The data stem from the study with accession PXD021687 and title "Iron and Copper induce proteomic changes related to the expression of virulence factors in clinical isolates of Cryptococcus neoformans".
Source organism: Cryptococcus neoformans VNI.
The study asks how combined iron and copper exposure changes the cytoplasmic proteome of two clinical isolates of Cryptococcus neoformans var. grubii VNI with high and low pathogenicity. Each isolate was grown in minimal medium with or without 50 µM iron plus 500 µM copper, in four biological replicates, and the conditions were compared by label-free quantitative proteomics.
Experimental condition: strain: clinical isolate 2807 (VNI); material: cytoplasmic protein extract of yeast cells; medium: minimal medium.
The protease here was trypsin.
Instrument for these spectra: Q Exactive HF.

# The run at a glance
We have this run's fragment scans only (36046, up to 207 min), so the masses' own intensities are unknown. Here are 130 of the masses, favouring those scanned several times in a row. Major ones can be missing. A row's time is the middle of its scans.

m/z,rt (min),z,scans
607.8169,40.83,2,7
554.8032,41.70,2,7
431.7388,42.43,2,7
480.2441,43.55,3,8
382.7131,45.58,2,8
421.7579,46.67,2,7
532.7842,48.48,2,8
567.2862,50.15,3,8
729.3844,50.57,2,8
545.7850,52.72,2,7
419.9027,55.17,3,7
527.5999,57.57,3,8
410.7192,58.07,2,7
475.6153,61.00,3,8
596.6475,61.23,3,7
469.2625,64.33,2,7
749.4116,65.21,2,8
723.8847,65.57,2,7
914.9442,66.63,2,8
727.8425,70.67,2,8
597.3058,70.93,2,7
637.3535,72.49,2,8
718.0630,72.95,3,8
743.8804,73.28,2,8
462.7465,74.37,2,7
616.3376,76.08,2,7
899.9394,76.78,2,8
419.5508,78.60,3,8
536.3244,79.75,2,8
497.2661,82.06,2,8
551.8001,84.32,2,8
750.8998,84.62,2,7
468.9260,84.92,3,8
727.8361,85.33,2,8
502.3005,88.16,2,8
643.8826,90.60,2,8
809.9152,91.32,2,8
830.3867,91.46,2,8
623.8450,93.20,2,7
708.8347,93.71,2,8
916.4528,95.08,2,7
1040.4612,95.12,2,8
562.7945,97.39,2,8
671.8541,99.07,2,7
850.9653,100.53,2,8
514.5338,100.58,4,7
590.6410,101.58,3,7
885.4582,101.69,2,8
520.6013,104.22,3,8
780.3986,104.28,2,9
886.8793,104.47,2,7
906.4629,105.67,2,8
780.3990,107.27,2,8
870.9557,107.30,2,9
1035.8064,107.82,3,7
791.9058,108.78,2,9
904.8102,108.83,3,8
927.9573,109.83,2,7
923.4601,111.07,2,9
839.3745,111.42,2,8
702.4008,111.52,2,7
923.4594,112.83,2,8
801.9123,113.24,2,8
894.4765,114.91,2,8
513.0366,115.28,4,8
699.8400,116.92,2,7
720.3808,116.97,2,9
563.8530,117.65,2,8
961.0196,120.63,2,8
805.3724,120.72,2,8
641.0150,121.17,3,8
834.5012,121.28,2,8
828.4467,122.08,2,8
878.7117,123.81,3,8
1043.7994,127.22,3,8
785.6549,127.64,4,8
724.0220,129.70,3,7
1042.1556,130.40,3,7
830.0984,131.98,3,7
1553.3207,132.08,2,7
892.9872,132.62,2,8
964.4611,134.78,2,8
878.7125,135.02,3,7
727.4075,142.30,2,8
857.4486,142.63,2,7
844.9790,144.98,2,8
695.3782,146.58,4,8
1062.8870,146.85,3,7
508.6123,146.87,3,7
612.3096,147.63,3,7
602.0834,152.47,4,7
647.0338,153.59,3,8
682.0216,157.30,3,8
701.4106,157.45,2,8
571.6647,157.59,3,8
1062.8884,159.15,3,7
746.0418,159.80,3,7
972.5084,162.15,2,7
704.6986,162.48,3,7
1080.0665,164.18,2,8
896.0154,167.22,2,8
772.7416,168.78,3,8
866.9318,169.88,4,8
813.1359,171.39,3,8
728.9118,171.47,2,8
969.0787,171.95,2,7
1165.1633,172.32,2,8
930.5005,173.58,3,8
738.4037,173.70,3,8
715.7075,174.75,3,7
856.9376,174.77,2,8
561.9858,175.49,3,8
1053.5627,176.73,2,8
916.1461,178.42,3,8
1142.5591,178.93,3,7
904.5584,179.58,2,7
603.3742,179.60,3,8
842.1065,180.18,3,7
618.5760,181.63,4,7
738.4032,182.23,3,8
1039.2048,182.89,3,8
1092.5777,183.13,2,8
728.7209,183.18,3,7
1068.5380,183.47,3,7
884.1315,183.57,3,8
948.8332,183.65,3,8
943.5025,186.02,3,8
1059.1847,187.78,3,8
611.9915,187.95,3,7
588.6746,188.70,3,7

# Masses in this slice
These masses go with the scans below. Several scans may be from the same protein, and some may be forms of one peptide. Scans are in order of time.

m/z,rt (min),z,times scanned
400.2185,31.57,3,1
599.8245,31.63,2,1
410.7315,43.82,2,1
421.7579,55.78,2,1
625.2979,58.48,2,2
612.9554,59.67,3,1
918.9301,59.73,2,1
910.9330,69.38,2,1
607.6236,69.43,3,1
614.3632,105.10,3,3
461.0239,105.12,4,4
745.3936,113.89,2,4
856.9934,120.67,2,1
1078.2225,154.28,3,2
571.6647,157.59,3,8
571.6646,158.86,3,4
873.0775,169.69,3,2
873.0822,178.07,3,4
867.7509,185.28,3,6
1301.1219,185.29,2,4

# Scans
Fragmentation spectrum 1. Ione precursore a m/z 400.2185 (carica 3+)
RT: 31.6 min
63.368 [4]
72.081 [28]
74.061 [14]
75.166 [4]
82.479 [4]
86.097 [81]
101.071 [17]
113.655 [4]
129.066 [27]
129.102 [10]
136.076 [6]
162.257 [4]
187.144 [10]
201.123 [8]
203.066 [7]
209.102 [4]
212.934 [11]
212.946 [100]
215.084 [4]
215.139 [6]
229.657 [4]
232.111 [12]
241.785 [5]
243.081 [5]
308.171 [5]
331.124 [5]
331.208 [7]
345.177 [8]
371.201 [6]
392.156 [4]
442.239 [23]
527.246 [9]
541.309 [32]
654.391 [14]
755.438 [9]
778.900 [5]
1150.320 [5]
Possible sequences:
1. AGSDITIVAHSK, probability 99%
From: Pyruvate dehydrogenase E1 component subunit beta (CNAG_05059, J9VJC0)
Fragment assignments: 74.061 (y1 2+); 371.201 (y3); 442.239 (y4); 541.309 (y5); 654.391 (y6); 755.438 (y7); 129.066 (b2); 331.124 (b4); 129.102 (y1-H2O); 527.246 (b6-H2O); 101.071 (a2); 187.144 (internal-IT-CO); 203.066 (internal-SD); 209.102 (internal-AH); 215.139 (internal-IT); 308.171 (internal-VAH); 72.081 (immonium V); 86.097 (immonium L/I)

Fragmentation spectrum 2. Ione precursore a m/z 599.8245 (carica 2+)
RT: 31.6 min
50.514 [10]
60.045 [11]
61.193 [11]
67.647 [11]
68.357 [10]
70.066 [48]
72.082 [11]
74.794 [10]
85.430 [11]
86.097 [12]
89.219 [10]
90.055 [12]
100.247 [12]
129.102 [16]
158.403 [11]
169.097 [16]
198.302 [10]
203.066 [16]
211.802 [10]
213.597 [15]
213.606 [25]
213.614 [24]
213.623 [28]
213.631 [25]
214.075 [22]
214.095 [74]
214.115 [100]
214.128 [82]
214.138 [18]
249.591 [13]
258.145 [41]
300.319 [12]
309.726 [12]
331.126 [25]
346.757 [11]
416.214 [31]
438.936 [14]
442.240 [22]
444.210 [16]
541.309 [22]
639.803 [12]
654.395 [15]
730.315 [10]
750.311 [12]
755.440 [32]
Same neutral mass as scan 1, at another charge and at about the same time. The peaks in common include scan 1's b4, y4, y5, y6 and y7.
Possible sequences:
1. AGSDITIVAHSK, probability 90%
From: Pyruvate dehydrogenase E1 component subunit beta (CNAG_05059, J9VJC0)
Fragment assignments: 442.240 (y4); 541.309 (y5); 654.395 (y6); 755.440 (y7); 331.126 (b4); 444.210 (b5); 129.102 (y1-H2O); 416.214 (a5); 60.045 (immonium S); 72.082 (immonium V); 86.097 (immonium L/I)

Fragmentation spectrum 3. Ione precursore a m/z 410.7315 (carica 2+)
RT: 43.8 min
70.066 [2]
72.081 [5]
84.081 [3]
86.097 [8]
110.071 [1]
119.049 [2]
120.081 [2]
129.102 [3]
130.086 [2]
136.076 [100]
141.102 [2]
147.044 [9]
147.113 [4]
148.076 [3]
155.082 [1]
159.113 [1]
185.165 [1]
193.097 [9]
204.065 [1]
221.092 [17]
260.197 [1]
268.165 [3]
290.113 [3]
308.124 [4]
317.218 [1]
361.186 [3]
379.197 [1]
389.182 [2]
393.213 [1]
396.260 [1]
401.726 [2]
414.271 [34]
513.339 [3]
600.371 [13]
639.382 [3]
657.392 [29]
Possible sequences:
1. YGSVPGLK, probability 99%
From: Pyruvate dehydrogenase E1 component subunit beta (CNAG_05059, J9VJC0)
Fragment assignments: 147.113 (y1); 260.197 (y2); 317.218 (y3); 414.271 (y4); 513.339 (y5); 600.371 (y6); 657.392 (y7); 221.092 (b2); 308.124 (b3); 129.102 (y1-H2O); 130.086 (y1-NH3); 396.260 (y4-H2O); 639.382 (y7-H2O); 290.113 (b3-H2O); 389.182 (b4-H2O); 193.097 (a2); 401.726 (precursor-H2O 2+); 155.082 (internal-PG); 268.165 (internal-PGL); 70.066 (immonium P); 72.081 (immonium V); 84.081 (immonium K-NH3); 86.097 (immonium L/I); 136.076 (immonium Y)

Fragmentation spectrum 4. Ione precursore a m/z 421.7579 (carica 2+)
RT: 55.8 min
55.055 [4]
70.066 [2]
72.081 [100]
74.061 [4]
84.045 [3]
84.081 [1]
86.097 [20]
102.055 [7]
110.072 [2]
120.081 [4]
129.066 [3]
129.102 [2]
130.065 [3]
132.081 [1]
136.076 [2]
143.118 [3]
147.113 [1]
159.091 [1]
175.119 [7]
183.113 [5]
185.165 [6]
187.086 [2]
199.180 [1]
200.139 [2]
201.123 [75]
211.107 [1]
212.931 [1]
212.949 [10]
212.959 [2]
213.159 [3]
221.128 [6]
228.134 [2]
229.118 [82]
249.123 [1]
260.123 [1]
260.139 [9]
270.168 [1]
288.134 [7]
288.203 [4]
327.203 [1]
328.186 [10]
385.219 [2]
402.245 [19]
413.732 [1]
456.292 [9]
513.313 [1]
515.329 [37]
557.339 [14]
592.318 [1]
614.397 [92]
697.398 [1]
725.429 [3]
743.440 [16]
Possible sequences:
1. VEVINLR, probability 99%
From: Pyruvate dehydrogenase E1 component subunit beta (CNAG_05059, J9VJC0)
Fragment assignments: 175.119 (y1); 288.203 (y2); 402.245 (y3); 515.329 (y4); 614.397 (y5); 743.440 (y6); 229.118 (b2); 328.186 (b3); 385.219 (y3-NH3); 725.429 (y6-H2O); 211.107 (b2-H2O); 201.123 (a2); 185.165 (internal-VI-CO); 200.139 (internal-IN-CO); 213.159 (internal-VI); 228.134 (internal-IN); 327.203 (internal-VIN); 72.081 (immonium V); 84.045 (immonium E-H2O); 86.097 (immonium L/I); 102.055 (immonium E)

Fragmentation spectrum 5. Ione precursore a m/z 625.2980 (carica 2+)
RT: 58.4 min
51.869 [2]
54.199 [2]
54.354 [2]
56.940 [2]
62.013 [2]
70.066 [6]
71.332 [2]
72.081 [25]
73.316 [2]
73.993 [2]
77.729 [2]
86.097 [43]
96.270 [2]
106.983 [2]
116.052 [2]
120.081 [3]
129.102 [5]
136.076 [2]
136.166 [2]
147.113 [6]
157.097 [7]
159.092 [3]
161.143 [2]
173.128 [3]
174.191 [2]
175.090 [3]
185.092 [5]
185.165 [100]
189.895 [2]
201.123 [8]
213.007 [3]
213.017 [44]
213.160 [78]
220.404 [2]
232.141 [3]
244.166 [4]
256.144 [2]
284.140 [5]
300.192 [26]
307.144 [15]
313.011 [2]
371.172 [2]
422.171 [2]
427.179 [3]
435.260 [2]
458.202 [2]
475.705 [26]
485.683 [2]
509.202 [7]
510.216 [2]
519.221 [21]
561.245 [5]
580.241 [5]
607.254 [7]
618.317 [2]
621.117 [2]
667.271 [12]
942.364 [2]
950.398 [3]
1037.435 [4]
Possible sequences:
1. VISPWSASDC[Carbamidomethyl]K, probability 99%
From: Pyruvate dehydrogenase E1 component subunit beta (CNAG_05059, J9VJC0)
Fragment assignments: 147.113 (y1); 307.144 (y2); 422.171 (y3); 509.202 (y4); 580.241 (y5); 667.271 (y6); 427.179 (y7 2+); 950.398 (y8); 475.705 (y8 2+); 1037.435 (y9); 519.221 (y9 2+); 213.160 (b2); 300.192 (b3); 129.102 (y1-H2O); 510.216 (y9-H2O 2+); 185.165 (a2); 157.097 (internal-SP-CO); 173.128 (internal-IS-CO); 185.092 (internal-SP); 201.123 (internal-IS); 256.144 (internal-PW-CO); 284.140 (internal-PW); 371.172 (internal-SPW); 458.202 (internal-SPWS); 70.066 (immonium P); 72.081 (immonium V); 86.097 (immonium L/I); 159.092 (immonium W)

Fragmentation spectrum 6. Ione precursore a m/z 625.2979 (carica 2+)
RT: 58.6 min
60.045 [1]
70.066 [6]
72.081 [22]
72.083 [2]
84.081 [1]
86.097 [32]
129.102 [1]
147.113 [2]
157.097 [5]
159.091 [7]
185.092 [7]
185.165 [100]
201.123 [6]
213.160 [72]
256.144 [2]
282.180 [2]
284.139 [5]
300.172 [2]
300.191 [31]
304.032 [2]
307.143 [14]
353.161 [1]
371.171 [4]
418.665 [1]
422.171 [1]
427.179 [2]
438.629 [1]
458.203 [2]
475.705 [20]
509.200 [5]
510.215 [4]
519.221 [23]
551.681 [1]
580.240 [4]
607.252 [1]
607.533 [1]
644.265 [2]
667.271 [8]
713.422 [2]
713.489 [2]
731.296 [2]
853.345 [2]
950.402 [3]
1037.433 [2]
The same precursor as scan 5 and at about the same time. Recurring here: that scan's y4, y5, y6, y7 2+, y8, y8 2+, y9 and y9 2+.
Possible sequences:
1. VISPWSASDC[Carbamidomethyl]K, probability 99%
From: Pyruvate dehydrogenase E1 component subunit beta (CNAG_05059, J9VJC0)
Fragment assignments: 147.113 (y1); 307.143 (y2); 422.171 (y3); 509.200 (y4); 580.240 (y5); 667.271 (y6); 853.345 (y7); 427.179 (y7 2+); 950.402 (y8); 475.705 (y8 2+); 1037.433 (y9); 519.221 (y9 2+); 213.160 (b2); 300.191 (b3); 129.102 (y1-H2O); 418.665 (y7-NH3 2+); 510.215 (y9-H2O 2+); 282.180 (b3-H2O); 185.165 (a2); 157.097 (internal-SP-CO); 185.092 (internal-SP); 201.123 (internal-IS); 256.144 (internal-PW-CO); 284.139 (internal-PW); 353.161 (internal-SPW-H2O); 371.171 (internal-SPW); 458.203 (internal-SPWS); 644.265 (internal-PWSASD); 60.045 (immonium S); 70.066 (immonium P); 72.081 (immonium V); 84.081 (immonium K-NH3); 86.097 (immonium L/I); 159.091 (immonium W)

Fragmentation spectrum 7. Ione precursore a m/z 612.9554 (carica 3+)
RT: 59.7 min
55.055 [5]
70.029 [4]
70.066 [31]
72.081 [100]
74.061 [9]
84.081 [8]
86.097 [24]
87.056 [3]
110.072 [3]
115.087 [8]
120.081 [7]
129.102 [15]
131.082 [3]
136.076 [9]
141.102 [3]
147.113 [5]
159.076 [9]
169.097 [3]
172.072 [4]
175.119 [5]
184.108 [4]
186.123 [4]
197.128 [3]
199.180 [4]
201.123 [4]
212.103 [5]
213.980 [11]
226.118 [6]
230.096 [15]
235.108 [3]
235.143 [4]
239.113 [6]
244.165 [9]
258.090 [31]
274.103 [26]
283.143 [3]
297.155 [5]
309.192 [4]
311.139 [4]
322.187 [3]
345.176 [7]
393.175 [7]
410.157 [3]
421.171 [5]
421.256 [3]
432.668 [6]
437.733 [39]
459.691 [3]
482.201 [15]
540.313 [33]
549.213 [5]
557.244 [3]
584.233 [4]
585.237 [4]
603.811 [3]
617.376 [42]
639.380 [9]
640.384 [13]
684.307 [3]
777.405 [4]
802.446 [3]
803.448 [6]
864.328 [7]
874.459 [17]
Possible sequences:
1. THYM[Oxidation]SGGNVPC[Carbamidomethyl]PVVFR, probability 99%
From: Pyruvate dehydrogenase E1 component subunit beta (CNAG_05059, J9VJC0)
Fragment assignments: 175.119 (y1); 322.187 (y2); 421.256 (y3); 617.376 (y5); 309.192 (y5 2+); 777.405 (y6); 874.459 (y7); 437.733 (y7 2+); 239.113 (b2); 549.213 (b4); 864.328 (b8); 432.668 (b8 2+); 482.201 (b9 2+); 74.061 (a1); 172.072 (internal-GN); 197.128 (internal-VP); 230.096 (internal-PC[Carbamidomethyl]-CO); 258.090 (internal-PC[Carbamidomethyl]); 70.066 (immonium P); 72.081 (immonium V); 87.056 (immonium N); 110.072 (immonium H); 120.081 (immonium F); 136.076 (immonium Y)
Looks chimeric with: TGDFYVPAQPK, charge 2, m/z 611.81; its peaks: 147.113 (y1); 159.076 (b2); 244.165 (y2); 274.103 (b3); 421.171 (b4); 540.313 (y5); 584.233 (b5); 639.380 (y6); 802.446 (y7)

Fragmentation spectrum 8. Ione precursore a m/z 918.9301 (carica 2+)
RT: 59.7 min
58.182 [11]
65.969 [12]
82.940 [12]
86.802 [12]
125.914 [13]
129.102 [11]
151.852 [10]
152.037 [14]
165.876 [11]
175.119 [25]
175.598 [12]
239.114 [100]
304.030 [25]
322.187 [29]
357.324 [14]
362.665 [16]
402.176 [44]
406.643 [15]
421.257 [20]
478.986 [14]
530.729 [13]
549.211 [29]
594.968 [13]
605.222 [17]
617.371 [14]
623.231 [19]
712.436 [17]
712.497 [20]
Same neutral mass as scan 7, in a different charge state and at about the same time. Recurring here: that scan's b2, b4, y1, y2, y3 and y5.
Possible sequences:
1. THYM[Oxidation]SGGNVPC[Carbamidomethyl]PVVFR, probability 99%
From: Pyruvate dehydrogenase E1 component subunit beta (CNAG_05059, J9VJC0)
Fragment assignments: 175.119 (y1); 322.187 (y2); 421.257 (y3); 617.371 (y5); 239.114 (b2); 402.176 (b3); 549.211 (b4); 530.729 (b10 2+)

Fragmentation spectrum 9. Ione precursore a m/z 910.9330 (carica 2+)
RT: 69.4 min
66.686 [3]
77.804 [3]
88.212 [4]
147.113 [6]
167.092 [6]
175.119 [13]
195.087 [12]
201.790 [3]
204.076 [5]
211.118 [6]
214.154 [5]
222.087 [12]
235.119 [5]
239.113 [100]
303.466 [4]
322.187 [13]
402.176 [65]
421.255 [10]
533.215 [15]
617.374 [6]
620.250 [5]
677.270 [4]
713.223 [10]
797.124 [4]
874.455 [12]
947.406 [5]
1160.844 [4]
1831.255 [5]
Against scan 7, this peptide measures about 15.99 Da lighter. Shared peaks include that scan's b2, y1, y2, y3, y5 and y7. Moved by the same mass: scan 7's b4 to 533.215.
Possible sequences:
1. THYMSGGNVPC[Carbamidomethyl]PVVFR, probability 99%
From: Pyruvate dehydrogenase E1 component subunit beta (CNAG_05059, J9VJC0)
Fragment assignments: 175.119 (y1); 322.187 (y2); 421.255 (y3); 617.374 (y5); 874.455 (y7); 239.113 (b2); 402.176 (b3); 533.215 (b4); 620.250 (b5); 677.270 (b6); 947.406 (b9); 211.118 (a2)

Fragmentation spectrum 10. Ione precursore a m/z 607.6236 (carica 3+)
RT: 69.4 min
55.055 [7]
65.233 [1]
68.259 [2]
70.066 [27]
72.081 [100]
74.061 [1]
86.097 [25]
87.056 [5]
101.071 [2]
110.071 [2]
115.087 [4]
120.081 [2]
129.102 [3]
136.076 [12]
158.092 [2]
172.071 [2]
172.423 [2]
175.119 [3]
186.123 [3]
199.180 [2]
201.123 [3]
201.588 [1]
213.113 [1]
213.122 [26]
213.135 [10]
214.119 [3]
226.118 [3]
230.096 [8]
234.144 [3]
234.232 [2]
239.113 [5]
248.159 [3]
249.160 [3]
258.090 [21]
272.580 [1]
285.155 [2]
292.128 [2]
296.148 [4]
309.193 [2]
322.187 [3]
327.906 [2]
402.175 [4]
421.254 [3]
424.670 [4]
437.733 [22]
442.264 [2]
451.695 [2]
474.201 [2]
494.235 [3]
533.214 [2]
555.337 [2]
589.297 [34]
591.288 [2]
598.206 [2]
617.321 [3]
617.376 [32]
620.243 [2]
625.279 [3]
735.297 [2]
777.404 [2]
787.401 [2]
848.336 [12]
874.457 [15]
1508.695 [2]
The same neutral mass as scan 9, in a different charge state and at about the same time. The peaks in common include scan 9's b3, b4, b5, y1, y2, y3, y5 and y7.
Possible sequences:
1. THYMSGGNVPC[Carbamidomethyl]PVVFR, probability 99%
From: Pyruvate dehydrogenase E1 component subunit beta (CNAG_05059, J9VJC0)
Fragment assignments: 175.119 (y1); 322.187 (y2); 421.254 (y3); 617.376 (y5); 309.193 (y5 2+); 777.404 (y6); 874.457 (y7); 437.733 (y7 2+); 239.113 (b2); 402.175 (b3); 533.214 (b4); 620.243 (b5); 848.336 (b8); 424.670 (b8 2+); 474.201 (b9 2+); 158.092 (y1-NH3); 74.061 (a1); 172.071 (internal-GN); 186.123 (internal-NV-CO); 214.119 (internal-NV); 230.096 (internal-PC[Carbamidomethyl]-CO); 258.090 (internal-PC[Carbamidomethyl]); 70.066 (immonium P); 72.081 (immonium V); 87.056 (immonium N); 110.071 (immonium H); 120.081 (immonium F); 136.076 (immonium Y)

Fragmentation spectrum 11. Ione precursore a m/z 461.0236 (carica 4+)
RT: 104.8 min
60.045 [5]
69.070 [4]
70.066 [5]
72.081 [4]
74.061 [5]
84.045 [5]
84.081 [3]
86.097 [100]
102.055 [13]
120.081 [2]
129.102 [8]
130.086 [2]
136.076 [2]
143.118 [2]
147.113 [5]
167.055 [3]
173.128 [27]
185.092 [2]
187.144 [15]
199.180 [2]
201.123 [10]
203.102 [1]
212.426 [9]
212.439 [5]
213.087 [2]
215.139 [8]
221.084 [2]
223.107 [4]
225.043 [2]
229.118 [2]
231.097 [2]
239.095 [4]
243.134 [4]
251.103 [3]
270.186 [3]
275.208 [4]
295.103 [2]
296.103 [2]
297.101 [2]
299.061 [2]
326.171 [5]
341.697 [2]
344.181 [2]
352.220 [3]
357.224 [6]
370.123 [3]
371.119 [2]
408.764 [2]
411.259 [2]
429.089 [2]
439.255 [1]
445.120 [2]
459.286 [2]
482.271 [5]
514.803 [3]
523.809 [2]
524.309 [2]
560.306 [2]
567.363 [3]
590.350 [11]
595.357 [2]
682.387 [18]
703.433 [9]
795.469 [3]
Possible sequences:
1. SIRPLDIETIIESVKK, probability 99%
From: Pyruvate dehydrogenase E1 component subunit beta (CNAG_05059, J9VJC0)
Fragment assignments: 147.113 (y1); 74.061 (y1 2+); 275.208 (y2); 590.350 (y5); 703.433 (y6); 352.220 (y6 2+); 408.764 (y7 2+); 459.286 (y8 2+); 523.809 (y9 2+); 201.123 (b2); 357.224 (b3); 567.363 (b5); 682.387 (b6); 341.697 (b6 2+); 795.469 (b7); 129.102 (y1-H2O); 130.086 (y1-NH3); 514.803 (y9-H2O 2+); 60.045 (a1); 173.128 (a2); 187.144 (internal-TI-CO); 203.102 (internal-ET-CO); 213.087 (internal-ET-H2O); 215.139 (internal-TI); 229.118 (internal-LD); 231.097 (internal-ET); 243.134 (internal-IE); 326.171 (internal-PLD); 344.181 (internal-IET); 439.255 (internal-PLDI); 482.271 (internal-RPLD); 70.066 (immonium P); 72.081 (immonium V); 84.045 (immonium E-H2O); 84.081 (immonium K-NH3); 86.097 (immonium L/I); 102.055 (immonium E); 524.309 (y9 2+ 13C)

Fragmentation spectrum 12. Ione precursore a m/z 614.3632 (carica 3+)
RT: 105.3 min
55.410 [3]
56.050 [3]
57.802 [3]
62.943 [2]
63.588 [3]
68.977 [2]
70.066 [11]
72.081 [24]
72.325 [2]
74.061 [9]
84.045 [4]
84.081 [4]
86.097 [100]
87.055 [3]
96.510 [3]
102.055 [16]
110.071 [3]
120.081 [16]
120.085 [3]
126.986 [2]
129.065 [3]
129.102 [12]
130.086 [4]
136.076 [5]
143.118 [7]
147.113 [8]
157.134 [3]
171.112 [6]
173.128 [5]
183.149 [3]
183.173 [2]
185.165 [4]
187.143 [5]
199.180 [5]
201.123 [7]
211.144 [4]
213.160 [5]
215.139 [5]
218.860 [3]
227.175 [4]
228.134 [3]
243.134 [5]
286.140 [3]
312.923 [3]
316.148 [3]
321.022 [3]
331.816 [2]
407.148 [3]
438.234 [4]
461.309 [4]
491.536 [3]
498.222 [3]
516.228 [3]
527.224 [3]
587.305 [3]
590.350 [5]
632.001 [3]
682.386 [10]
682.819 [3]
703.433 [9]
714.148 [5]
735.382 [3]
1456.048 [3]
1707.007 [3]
The same neutral mass as scan 11, at another charge and at about the same time. Shared peaks include that scan's b2, b6, y1, y1 2+, y5 and y6.
Possible sequences:
1. SIRPLDIETIIESVKK, probability 90%
From: Pyruvate dehydrogenase E1 component subunit beta (CNAG_05059, J9VJC0)
Fragment assignments: 147.113 (y1); 74.061 (y1 2+); 461.309 (y4); 590.350 (y5); 703.433 (y6); 201.123 (b2); 682.386 (b6); 129.102 (y1-H2O); 130.086 (y1-NH3); 173.128 (a2); 183.149 (internal-PL-CO); 187.143 (internal-TI-CO); 199.180 (internal-II-CO); 211.144 (internal-PL); 215.139 (internal-TI); 227.175 (internal-II); 243.134 (internal-IE); 316.148 (internal-ESV); 70.066 (immonium P); 72.081 (immonium V); 84.045 (immonium E-H2O); 84.081 (immonium K-NH3); 86.097 (immonium L/I); 102.055 (immonium E)

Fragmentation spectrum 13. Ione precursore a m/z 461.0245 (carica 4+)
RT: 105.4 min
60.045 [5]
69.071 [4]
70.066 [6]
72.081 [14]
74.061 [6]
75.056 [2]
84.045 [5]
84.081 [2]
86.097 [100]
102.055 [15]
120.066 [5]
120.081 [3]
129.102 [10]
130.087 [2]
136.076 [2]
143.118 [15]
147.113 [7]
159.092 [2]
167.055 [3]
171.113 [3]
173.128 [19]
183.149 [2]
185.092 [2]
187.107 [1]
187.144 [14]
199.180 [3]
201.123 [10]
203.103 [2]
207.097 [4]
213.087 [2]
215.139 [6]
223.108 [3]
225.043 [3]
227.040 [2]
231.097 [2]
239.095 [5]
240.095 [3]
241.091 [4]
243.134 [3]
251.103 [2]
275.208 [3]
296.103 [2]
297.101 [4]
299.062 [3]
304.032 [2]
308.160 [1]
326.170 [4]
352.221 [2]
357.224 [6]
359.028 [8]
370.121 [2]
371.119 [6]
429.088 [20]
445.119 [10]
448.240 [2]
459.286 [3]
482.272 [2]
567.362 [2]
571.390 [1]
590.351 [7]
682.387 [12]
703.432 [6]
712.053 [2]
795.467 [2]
Same neutral mass as scan 12, in a different charge state and at about the same time. Recurring here: scan 12's b2, b6, y1, y1 2+, y5 and y6.
Possible sequences:
1. SIRPLDIETIIESVKK, probability 99%
From: Pyruvate dehydrogenase E1 component subunit beta (CNAG_05059, J9VJC0)
Fragment assignments: 147.113 (y1); 74.061 (y1 2+); 275.208 (y2); 590.351 (y5); 703.432 (y6); 352.221 (y6 2+); 459.286 (y8 2+); 201.123 (b2); 357.224 (b3); 567.362 (b5); 682.387 (b6); 795.467 (b7); 129.102 (y1-H2O); 130.087 (y1-NH3); 60.045 (a1); 173.128 (a2); 187.107 (internal-SV); 187.144 (internal-TI-CO); 203.103 (internal-ET-CO); 213.087 (internal-ET-H2O); 215.139 (internal-TI); 231.097 (internal-ET); 243.134 (internal-IE); 326.170 (internal-PLD); 482.272 (internal-RPLD); 70.066 (immonium P); 72.081 (immonium V); 84.045 (immonium E-H2O); 84.081 (immonium K-NH3); 86.097 (immonium L/I); 102.055 (immonium E)

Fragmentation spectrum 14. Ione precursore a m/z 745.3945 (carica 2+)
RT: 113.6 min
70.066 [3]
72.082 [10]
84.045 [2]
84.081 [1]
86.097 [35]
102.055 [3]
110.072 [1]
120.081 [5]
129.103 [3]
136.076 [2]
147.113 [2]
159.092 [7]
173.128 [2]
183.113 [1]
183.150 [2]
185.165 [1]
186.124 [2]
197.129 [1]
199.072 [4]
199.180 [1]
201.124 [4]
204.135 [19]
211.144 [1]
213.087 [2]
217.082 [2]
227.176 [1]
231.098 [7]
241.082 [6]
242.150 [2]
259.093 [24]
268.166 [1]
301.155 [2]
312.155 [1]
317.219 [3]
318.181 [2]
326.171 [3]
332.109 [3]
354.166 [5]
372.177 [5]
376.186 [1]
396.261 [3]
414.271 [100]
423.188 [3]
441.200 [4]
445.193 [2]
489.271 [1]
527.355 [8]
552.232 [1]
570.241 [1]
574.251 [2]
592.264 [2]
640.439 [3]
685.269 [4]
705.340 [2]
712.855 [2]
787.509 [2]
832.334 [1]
Possible sequences:
1. EELSEDFLIPIGK, probability 99%
From: Pyruvate dehydrogenase E1 component subunit beta (CNAG_05059, J9VJC0)
Fragment assignments: 147.113 (y1); 204.135 (y2); 317.219 (y3); 414.271 (y4); 527.355 (y5); 640.439 (y6); 787.509 (y7); 259.093 (b2); 372.177 (b3); 129.103 (y1-H2O); 186.124 (y2-H2O); 396.261 (y4-H2O); 241.082 (b2-H2O); 354.166 (b3-H2O); 441.200 (b4-H2O); 570.241 (b5-H2O); 685.269 (b6-H2O); 832.334 (b7-H2O); 102.055 (a1); 231.098 (a2); 173.128 (internal-LS-CO); 183.113 (internal-LS-H2O); 183.150 (internal-IP-CO); 199.072 (internal-SE-H2O); 199.180 (internal-LI-CO); 201.124 (internal-LS); 211.144 (internal-IP); 217.082 (internal-SE); 227.176 (internal-LI); 268.166 (internal-PIG); 332.109 (internal-SED); 376.186 (internal-DFL); 445.193 (internal-LSED); 489.271 (internal-DFLI); 70.066 (immonium P); 84.045 (immonium E-H2O); 84.081 (immonium K-NH3); 86.097 (immonium L/I); 120.081 (immonium F)

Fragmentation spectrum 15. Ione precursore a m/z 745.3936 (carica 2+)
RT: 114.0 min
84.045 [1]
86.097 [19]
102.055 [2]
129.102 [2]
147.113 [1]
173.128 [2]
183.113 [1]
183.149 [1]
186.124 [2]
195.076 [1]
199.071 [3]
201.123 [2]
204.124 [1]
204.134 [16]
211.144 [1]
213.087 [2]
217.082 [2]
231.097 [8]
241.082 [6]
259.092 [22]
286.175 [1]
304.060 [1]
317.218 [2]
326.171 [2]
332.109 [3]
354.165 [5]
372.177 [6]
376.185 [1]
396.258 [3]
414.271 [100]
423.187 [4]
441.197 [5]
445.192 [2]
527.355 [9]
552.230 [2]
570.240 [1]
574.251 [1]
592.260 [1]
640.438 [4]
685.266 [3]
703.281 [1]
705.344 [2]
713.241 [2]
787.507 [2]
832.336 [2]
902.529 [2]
Same precursor as scan 14 and at about the same time. The peaks in common include that scan's b3, y1, y2, y3, y4, y5, y6 and y7.
Possible sequences:
1. EELSEDFLIPIGK, probability 99%
From: Pyruvate dehydrogenase E1 component subunit beta (CNAG_05059, J9VJC0)
Fragment assignments: 147.113 (y1); 204.134 (y2); 317.218 (y3); 414.271 (y4); 527.355 (y5); 640.438 (y6); 787.507 (y7); 902.529 (y8); 259.092 (b2); 372.177 (b3); 703.281 (b6); 129.102 (y1-H2O); 186.124 (y2-H2O); 396.258 (y4-H2O); 241.082 (b2-H2O); 354.165 (b3-H2O); 441.197 (b4-H2O); 570.240 (b5-H2O); 685.266 (b6-H2O); 832.336 (b7-H2O); 102.055 (a1); 231.097 (a2); 173.128 (internal-LS-CO); 183.113 (internal-LS-H2O); 183.149 (internal-IP-CO); 199.071 (internal-SE-H2O); 201.123 (internal-LS); 211.144 (internal-IP); 217.082 (internal-SE); 332.109 (internal-SED); 376.185 (internal-DFL); 445.192 (internal-LSED); 84.045 (immonium E-H2O); 86.097 (immonium L/I)

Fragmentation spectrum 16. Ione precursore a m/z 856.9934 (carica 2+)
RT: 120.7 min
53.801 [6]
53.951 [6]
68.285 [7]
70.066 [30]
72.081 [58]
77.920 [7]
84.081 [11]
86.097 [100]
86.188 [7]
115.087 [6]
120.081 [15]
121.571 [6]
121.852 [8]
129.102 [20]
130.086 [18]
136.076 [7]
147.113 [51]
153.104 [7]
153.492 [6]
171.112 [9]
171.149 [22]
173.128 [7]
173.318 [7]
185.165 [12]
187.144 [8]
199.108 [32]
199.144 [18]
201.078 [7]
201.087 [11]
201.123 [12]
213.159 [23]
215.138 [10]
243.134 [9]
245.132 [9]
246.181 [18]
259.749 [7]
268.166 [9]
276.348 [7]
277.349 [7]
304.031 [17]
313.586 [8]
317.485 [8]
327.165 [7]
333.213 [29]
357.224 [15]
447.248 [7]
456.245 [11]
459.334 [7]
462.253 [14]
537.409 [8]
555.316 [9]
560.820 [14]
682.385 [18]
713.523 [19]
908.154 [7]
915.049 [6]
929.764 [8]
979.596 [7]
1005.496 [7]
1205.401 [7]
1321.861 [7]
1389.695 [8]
Compared with scan 11, the neutral mass is about 128.09 Da lighter. The peaks in common include scan 11's b2, b3, b6 and y1. Moved by the same mass: that scan's y5 to 462.253 (y4 here).
Possible sequences:
1. SIRPLDIETIIESVK, probability 99%
From: Pyruvate dehydrogenase E1 component subunit beta (CNAG_05059, J9VJC0)
Fragment assignments: 147.113 (y1); 246.181 (y2); 333.213 (y3); 462.253 (y4); 201.123 (b2); 357.224 (b3); 682.385 (b6); 129.102 (y1-H2O); 130.086 (y1-NH3); 560.820 (b10-H2O 2+); 173.128 (a2); 187.144 (internal-TI-CO); 215.138 (internal-TI); 243.134 (internal-IE); 70.066 (immonium P); 72.081 (immonium V); 84.081 (immonium K-NH3); 86.097 (immonium L/I)

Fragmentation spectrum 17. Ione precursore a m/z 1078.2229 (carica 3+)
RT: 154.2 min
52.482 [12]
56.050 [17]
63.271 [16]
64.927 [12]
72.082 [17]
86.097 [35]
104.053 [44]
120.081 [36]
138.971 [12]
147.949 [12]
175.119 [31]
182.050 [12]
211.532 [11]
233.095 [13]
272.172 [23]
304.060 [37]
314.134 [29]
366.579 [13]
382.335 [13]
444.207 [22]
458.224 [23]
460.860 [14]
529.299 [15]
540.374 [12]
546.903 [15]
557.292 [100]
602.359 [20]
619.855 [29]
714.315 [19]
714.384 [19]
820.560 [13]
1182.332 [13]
Possible sequences:
1. ITGADVPTPYAESLETMAFPDTPLITNVIR, probability 60%
From: Pyruvate dehydrogenase E1 component subunit beta (CNAG_05059, J9VJC0), if the peptide is right
Fragment assignments: 175.119 (y1); 602.359 (y5); 619.855 (y11 2+); 458.224 (b5); 557.292 (b6); 529.299 (a6); 233.095 (internal-TM); 314.134 (internal-PDT); 72.082 (immonium V); 86.097 (immonium L/I); 104.053 (immonium M); 120.081 (immonium F)

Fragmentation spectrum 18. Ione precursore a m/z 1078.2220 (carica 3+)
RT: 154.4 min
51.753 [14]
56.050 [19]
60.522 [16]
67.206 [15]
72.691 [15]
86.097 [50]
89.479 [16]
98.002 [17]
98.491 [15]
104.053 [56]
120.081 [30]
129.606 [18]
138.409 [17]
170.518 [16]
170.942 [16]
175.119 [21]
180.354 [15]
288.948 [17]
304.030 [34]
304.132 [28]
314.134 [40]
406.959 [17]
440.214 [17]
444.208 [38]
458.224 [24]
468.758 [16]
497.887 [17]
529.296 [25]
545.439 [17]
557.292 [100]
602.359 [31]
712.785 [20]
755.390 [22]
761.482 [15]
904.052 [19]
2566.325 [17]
Possible sequences:
1. ITGADVPTPYAESLETMAFPDTPLITNVIR, probability 60%
From: Pyruvate dehydrogenase E1 component subunit beta (CNAG_05059, J9VJC0), if the peptide is right
Fragment assignments: 175.119 (y1); 602.359 (y5); 458.224 (b5); 557.292 (b6); 755.390 (b8); 440.214 (b5-H2O); 529.296 (a6); 304.132 (internal-TMA); 314.134 (internal-PDT); 86.097 (immonium L/I); 104.053 (immonium M); 120.081 (immonium F)

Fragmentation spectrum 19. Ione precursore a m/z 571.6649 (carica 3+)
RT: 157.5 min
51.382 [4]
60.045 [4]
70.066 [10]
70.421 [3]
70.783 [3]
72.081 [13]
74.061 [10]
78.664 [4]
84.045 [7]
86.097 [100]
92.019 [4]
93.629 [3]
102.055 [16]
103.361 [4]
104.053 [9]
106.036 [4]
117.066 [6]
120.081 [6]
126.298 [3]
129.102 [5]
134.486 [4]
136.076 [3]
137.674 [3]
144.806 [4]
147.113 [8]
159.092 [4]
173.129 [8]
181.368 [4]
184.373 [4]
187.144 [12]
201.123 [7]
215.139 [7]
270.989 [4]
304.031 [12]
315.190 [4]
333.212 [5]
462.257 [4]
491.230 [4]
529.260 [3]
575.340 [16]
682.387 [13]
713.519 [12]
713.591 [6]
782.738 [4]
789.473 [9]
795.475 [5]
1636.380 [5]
Same neutral mass as scan 16, at another charge, but 37 min later. Shared peaks include scan 16's b2, b6, y1, y3 and y4.
Possible sequences:
1. SIRPLDIETIIESVK, probability 99%
From: Pyruvate dehydrogenase E1 component subunit beta (CNAG_05059, J9VJC0)
Fragment assignments: 147.113 (y1); 74.061 (y1 2+); 333.212 (y3); 462.257 (y4); 575.340 (y5); 789.473 (y7); 201.123 (b2); 682.387 (b6); 795.475 (b7); 129.102 (y1-H2O); 60.045 (a1); 173.129 (a2); 187.144 (internal-TI-CO); 215.139 (internal-TI); 70.066 (immonium P); 72.081 (immonium V); 84.045 (immonium E-H2O); 86.097 (immonium L/I); 102.055 (immonium E)

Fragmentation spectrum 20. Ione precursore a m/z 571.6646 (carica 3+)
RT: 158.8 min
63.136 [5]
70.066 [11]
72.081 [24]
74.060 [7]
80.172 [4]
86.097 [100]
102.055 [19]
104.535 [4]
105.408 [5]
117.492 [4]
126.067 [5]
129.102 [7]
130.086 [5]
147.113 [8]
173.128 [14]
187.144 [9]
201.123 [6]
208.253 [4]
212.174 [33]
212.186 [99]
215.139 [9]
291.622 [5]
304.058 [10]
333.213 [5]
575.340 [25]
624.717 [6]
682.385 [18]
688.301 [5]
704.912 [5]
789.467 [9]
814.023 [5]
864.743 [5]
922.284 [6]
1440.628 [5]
The same neutral mass as scan 16, in a different charge state, but 38 min later. The peaks in common include that scan's b2, b6, y1 and y3.
Possible sequences:
1. SIRPLDIETIIESVK, probability 90%
From: Pyruvate dehydrogenase E1 component subunit beta (CNAG_05059, J9VJC0)
Fragment assignments: 147.113 (y1); 74.060 (y1 2+); 333.213 (y3); 575.340 (y5); 789.467 (y7); 201.123 (b2); 682.385 (b6); 129.102 (y1-H2O); 130.086 (y1-NH3); 173.128 (a2); 187.144 (internal-TI-CO); 215.139 (internal-TI); 70.066 (immonium P); 72.081 (immonium V); 86.097 (immonium L/I); 102.055 (immonium E)

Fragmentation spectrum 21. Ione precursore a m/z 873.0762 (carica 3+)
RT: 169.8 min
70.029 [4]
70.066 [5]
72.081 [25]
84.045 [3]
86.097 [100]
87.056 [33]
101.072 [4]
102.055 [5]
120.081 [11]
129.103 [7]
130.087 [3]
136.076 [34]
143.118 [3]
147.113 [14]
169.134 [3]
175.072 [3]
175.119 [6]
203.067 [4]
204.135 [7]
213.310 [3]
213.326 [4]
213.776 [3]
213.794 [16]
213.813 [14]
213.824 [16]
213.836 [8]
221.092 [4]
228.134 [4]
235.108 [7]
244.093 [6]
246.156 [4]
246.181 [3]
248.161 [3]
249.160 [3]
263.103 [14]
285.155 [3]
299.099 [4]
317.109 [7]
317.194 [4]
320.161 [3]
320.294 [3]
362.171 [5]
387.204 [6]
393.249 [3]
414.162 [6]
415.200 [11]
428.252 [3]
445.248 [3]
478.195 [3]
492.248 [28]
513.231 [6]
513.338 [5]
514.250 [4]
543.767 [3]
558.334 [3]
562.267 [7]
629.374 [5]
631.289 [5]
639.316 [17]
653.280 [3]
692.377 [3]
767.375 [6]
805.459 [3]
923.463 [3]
Possible sequences:
1. DSNPVC[Carbamidomethyl]FLENELLYGVQFPM[Oxidation]TK, probability 90%
From: Pyruvate dehydrogenase E1 component subunit beta (CNAG_05059, J9VJC0)
Fragment assignments: 147.113 (y1); 248.161 (y2); 492.248 (y4); 639.316 (y5); 320.161 (y5 2+); 767.375 (y6); 923.463 (y8); 543.767 (y9 2+); 203.067 (b2); 317.109 (b3); 414.162 (b4); 513.231 (b5); 129.103 (y1-H2O); 130.087 (y1-NH3); 428.252 (y4-CH4SO); 299.099 (b3-H2O); 175.072 (a2); 221.092 (internal-YG); 228.134 (internal-VQ); 244.093 (internal-EN); 285.155 (internal-GVQ); 70.066 (immonium P); 72.081 (immonium V); 84.045 (immonium E-H2O); 86.097 (immonium L/I); 87.056 (immonium N); 101.072 (immonium Q); 102.055 (immonium E); 120.081 (immonium F); 136.076 (immonium Y)

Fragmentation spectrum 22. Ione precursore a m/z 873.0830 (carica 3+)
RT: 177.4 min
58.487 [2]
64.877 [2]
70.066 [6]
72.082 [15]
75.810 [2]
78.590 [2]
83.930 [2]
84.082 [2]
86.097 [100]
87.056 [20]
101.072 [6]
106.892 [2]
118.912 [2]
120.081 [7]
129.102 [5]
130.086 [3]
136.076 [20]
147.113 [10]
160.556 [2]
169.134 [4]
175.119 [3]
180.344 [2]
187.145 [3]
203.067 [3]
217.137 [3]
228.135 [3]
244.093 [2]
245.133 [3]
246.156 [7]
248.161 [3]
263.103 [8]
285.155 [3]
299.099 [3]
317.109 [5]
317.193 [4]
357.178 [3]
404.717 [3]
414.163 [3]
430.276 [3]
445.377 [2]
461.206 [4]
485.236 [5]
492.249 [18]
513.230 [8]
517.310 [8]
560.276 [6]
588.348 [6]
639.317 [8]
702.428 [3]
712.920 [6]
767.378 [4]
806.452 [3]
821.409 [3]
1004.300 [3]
Same precursor as scan 21, but 8 min later. Shared peaks include that scan's b3, b4, b5, y1, y2, y4, y5 and y6.
Possible sequences:
1. DSNPVC[Carbamidomethyl]FLENELLYGVQFPM[Oxidation]TK, probability 90%
From: Pyruvate dehydrogenase E1 component subunit beta (CNAG_05059, J9VJC0)
Fragment assignments: 147.113 (y1); 248.161 (y2); 492.249 (y4); 639.317 (y5); 767.378 (y6); 203.067 (b2); 317.109 (b3); 414.163 (b4); 513.230 (b5); 129.102 (y1-H2O); 130.086 (y1-NH3); 299.099 (b3-H2O); 485.236 (a5); 228.135 (internal-VQ); 244.093 (internal-EN); 285.155 (internal-GVQ); 357.178 (internal-LEN); 70.066 (immonium P); 72.082 (immonium V); 84.082 (immonium K-NH3); 86.097 (immonium L/I); 87.056 (immonium N); 101.072 (immonium Q); 120.081 (immonium F); 136.076 (immonium Y)

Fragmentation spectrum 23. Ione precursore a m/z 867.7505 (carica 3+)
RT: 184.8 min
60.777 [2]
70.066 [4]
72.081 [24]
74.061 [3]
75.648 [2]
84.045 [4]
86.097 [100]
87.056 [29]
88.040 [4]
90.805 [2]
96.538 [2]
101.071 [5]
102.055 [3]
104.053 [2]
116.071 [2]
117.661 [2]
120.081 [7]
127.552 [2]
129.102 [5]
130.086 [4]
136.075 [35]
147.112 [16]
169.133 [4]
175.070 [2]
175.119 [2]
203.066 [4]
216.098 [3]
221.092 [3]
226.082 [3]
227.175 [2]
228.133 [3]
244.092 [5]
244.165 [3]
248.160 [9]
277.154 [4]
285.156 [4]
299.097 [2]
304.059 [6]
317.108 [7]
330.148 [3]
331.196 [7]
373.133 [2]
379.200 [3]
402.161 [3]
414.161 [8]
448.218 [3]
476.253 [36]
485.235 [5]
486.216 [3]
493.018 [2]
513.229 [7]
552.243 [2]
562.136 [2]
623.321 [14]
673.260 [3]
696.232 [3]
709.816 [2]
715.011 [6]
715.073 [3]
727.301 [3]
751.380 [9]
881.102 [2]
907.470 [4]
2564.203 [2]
Against scan 21, the neutral mass is about 15.98 Da lighter. Recurring here: scan 21's b2, b3, b4, b5, y1 and y2. Shifted by that mass: that scan's y6 to 751.380, y8 to 907.470.
Possible sequences:
1. DSNPVC[Carbamidomethyl]FLENELLYGVQFPMTK, probability 99%
From: Pyruvate dehydrogenase E1 component subunit beta (CNAG_05059, J9VJC0)
Fragment assignments: 147.112 (y1); 74.061 (y1 2+); 248.160 (y2); 379.200 (y3); 476.253 (y4); 623.321 (y5); 751.380 (y6); 907.470 (y8); 203.066 (b2); 317.108 (b3); 414.161 (b4); 513.229 (b5); 673.260 (b6); 129.102 (y1-H2O); 130.086 (y1-NH3); 116.071 (y2-NH3 2+); 299.097 (b3-H2O); 88.040 (a1); 175.070 (a2); 485.235 (a5); 216.098 (internal-EN-CO); 221.092 (internal-YG); 226.082 (internal-EN-H2O); 227.175 (internal-LL); 228.133 (internal-VQ); 244.092 (internal-EN); 277.154 (internal-LY); 285.156 (internal-GVQ); 330.148 (internal-PMT); 373.133 (internal-ENE); 448.218 (internal-YGVQ); 486.216 (internal-LENE); 70.066 (immonium P); 72.081 (immonium V); 84.045 (immonium E-H2O); 86.097 (immonium L/I); 87.056 (immonium N); 101.071 (immonium Q); 102.055 (immonium E); 104.053 (immonium M); 120.081 (immonium F); 136.075 (immonium Y)

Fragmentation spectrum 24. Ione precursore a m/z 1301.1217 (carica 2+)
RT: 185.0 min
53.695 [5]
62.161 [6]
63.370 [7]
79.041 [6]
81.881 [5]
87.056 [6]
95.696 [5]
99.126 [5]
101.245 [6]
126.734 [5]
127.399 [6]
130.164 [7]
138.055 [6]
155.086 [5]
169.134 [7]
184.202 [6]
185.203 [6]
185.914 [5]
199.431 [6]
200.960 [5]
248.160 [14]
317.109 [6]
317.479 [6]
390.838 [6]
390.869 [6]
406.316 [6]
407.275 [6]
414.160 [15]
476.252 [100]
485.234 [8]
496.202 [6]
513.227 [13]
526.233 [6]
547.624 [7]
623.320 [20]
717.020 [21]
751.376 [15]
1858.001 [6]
Same neutral mass as scan 23, in a different charge state and at about the same time. The peaks in common include scan 23's b3, b4, b5, y2, y4, y5 and y6.
Possible sequences:
1. DSNPVC[Carbamidomethyl]FLENELLYGVQFPMTK, probability 90%
From: Pyruvate dehydrogenase E1 component subunit beta (CNAG_05059, J9VJC0)
Fragment assignments: 248.160 (y2); 476.252 (y4); 623.320 (y5); 751.376 (y6); 317.109 (b3); 414.160 (b4); 513.227 (b5); 496.202 (b5-NH3); 485.234 (a5); 87.056 (immonium N)

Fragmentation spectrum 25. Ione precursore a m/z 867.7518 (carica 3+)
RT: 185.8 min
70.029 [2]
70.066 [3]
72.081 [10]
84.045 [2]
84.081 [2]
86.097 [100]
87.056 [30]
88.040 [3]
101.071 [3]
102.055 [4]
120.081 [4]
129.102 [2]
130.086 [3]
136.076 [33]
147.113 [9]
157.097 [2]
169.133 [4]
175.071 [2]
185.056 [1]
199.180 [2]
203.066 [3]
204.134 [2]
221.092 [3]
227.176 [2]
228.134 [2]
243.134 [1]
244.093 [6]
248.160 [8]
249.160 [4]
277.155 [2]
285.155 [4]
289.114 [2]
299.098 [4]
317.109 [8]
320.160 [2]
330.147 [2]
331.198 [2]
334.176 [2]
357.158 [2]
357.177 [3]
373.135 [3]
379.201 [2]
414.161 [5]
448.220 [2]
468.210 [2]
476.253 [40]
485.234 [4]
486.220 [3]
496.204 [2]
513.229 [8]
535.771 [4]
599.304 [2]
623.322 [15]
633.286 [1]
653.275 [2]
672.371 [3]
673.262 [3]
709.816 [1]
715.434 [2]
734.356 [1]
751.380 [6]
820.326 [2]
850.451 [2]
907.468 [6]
Same precursor as scan 23. Shared peaks include that scan's b6, y1, y2, y3, y4, y5, y6 and y8.
Possible sequences:
1. DSNPVC[Carbamidomethyl]FLENELLYGVQFPMTK, probability 99%
From: Pyruvate dehydrogenase E1 component subunit beta (CNAG_05059, J9VJC0)
Fragment assignments: 147.113 (y1); 248.160 (y2); 379.201 (y3); 476.253 (y4); 623.322 (y5); 751.380 (y6); 850.451 (y7); 907.468 (y8); 535.771 (y9 2+); 203.066 (b2); 317.109 (b3); 414.161 (b4); 513.229 (b5); 673.262 (b6); 820.326 (b7); 129.102 (y1-H2O); 130.086 (y1-NH3); 734.356 (y6-NH3); 185.056 (b2-H2O); 299.098 (b3-H2O); 496.204 (b5-NH3); 88.040 (a1); 175.071 (a2); 289.114 (a3); 485.234 (a5); 157.097 (internal-GV); 199.180 (internal-LL-CO); 221.092 (internal-YG); 227.176 (internal-LL); 228.134 (internal-VQ); 243.134 (internal-LE); 244.093 (internal-EN); 249.160 (internal-LY-CO); 277.155 (internal-LY); 285.155 (internal-GVQ); 320.160 (internal-YGV); 330.147 (internal-PMT); 334.176 (internal-LYG); 357.158 (internal-PVC[Carbamidomethyl]); 357.177 (internal-LEN); 373.135 (internal-ENE); 448.220 (internal-YGVQ); 486.220 (internal-LENE); 70.066 (immonium P); 72.081 (immonium V); 84.045 (immonium E-H2O); 84.081 (immonium K-NH3); 86.097 (immonium L/I); 87.056 (immonium N); 101.071 (immonium Q); 102.055 (immonium E); 120.081 (immonium F); 136.076 (immonium Y)

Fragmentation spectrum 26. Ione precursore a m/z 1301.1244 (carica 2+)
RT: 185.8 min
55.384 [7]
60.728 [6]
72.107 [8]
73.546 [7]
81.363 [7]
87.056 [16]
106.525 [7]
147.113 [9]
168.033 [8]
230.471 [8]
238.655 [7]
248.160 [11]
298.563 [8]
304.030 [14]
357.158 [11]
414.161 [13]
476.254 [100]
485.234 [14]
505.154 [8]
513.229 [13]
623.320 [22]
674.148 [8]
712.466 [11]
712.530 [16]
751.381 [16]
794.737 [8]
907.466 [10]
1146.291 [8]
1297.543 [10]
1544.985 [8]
The same neutral mass as scan 25, in a different charge state and at about the same time. The peaks in common include that scan's b4, b5, y1, y2, y4, y5, y6 and y8.
Possible sequences:
1. DSNPVC[Carbamidomethyl]FLENELLYGVQFPMTK, probability 90%
From: Pyruvate dehydrogenase E1 component subunit beta (CNAG_05059, J9VJC0)
Fragment assignments: 147.113 (y1); 248.160 (y2); 476.254 (y4); 623.320 (y5); 751.381 (y6); 907.466 (y8); 414.161 (b4); 513.229 (b5); 485.234 (a5); 357.158 (internal-PVC[Carbamidomethyl]); 87.056 (immonium N)

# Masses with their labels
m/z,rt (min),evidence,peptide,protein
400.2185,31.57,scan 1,AGSDITIVAHSK,Pyruvate dehydrogenase E1 component subunit beta (J9VJC0)
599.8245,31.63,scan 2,AGSDITIVAHSK,Pyruvate dehydrogenase E1 component subunit beta (J9VJC0)
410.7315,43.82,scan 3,YGSVPGLK,Pyruvate dehydrogenase E1 component subunit beta (J9VJC0)
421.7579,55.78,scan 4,VEVINLR,Pyruvate dehydrogenase E1 component subunit beta (J9VJC0)
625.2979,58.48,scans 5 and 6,VISPWSASDC[Carbamidomethyl]K,Pyruvate dehydrogenase E1 component subunit beta (J9VJC0)
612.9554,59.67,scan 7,THYM[Oxidation]SGGNVPC[Carbamidomethyl]PVVFR,Pyruvate dehydrogenase E1 component subunit beta (J9VJC0)
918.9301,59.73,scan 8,THYM[Oxidation]SGGNVPC[Carbamidomethyl]PVVFR,Pyruvate dehydrogenase E1 component subunit beta (J9VJC0)
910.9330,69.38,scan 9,THYMSGGNVPC[Carbamidomethyl]PVVFR,Pyruvate dehydrogenase E1 component subunit beta (J9VJC0)
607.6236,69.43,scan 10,THYMSGGNVPC[Carbamidomethyl]PVVFR,Pyruvate dehydrogenase E1 component subunit beta (J9VJC0)
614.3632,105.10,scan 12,SIRPLDIETIIESVKK,Pyruvate dehydrogenase E1 component subunit beta (J9VJC0)
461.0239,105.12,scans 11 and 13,SIRPLDIETIIESVKK,Pyruvate dehydrogenase E1 component subunit beta (J9VJC0)
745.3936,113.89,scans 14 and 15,EELSEDFLIPIGK,Pyruvate dehydrogenase E1 component subunit beta (J9VJC0)
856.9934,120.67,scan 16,SIRPLDIETIIESVK,Pyruvate dehydrogenase E1 component subunit beta (J9VJC0)
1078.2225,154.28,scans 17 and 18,ITGADVPTPYAESLETMAFPDTPLITNVIR (uncertain),"Pyruvate dehydrogenase E1 component subunit beta (J9VJC0), if the peptide is right"
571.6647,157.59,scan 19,SIRPLDIETIIESVK,Pyruvate dehydrogenase E1 component subunit beta (J9VJC0)
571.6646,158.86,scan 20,SIRPLDIETIIESVK,Pyruvate dehydrogenase E1 component subunit beta (J9VJC0)
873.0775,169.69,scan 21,DSNPVC[Carbamidomethyl]FLENELLYGVQFPM[Oxidation]TK,Pyruvate dehydrogenase E1 component subunit beta (J9VJC0)
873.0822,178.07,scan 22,DSNPVC[Carbamidomethyl]FLENELLYGVQFPM[Oxidation]TK,Pyruvate dehydrogenase E1 component subunit beta (J9VJC0)
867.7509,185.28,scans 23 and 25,DSNPVC[Carbamidomethyl]FLENELLYGVQFPMTK,Pyruvate dehydrogenase E1 component subunit beta (J9VJC0)
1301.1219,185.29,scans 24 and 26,DSNPVC[Carbamidomethyl]FLENELLYGVQFPMTK,Pyruvate dehydrogenase E1 component subunit beta (J9VJC0)

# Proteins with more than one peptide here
- Scans 1, 2, 3, 4, 5, 6, 7, 8, 9, 10, 11, 12, 13, 14, 15, 16, 19, 20, 21, 22, 23, 24, 25 and 26: 9 peptides of Pyruvate dehydrogenase E1 component subunit beta (CNAG_05059, J9VJC0). These scans cover residues 166-181, 202-220, 229-263, 269-280 and 300-322 of its 397 residues. Scans 17 and 18 may belong here too.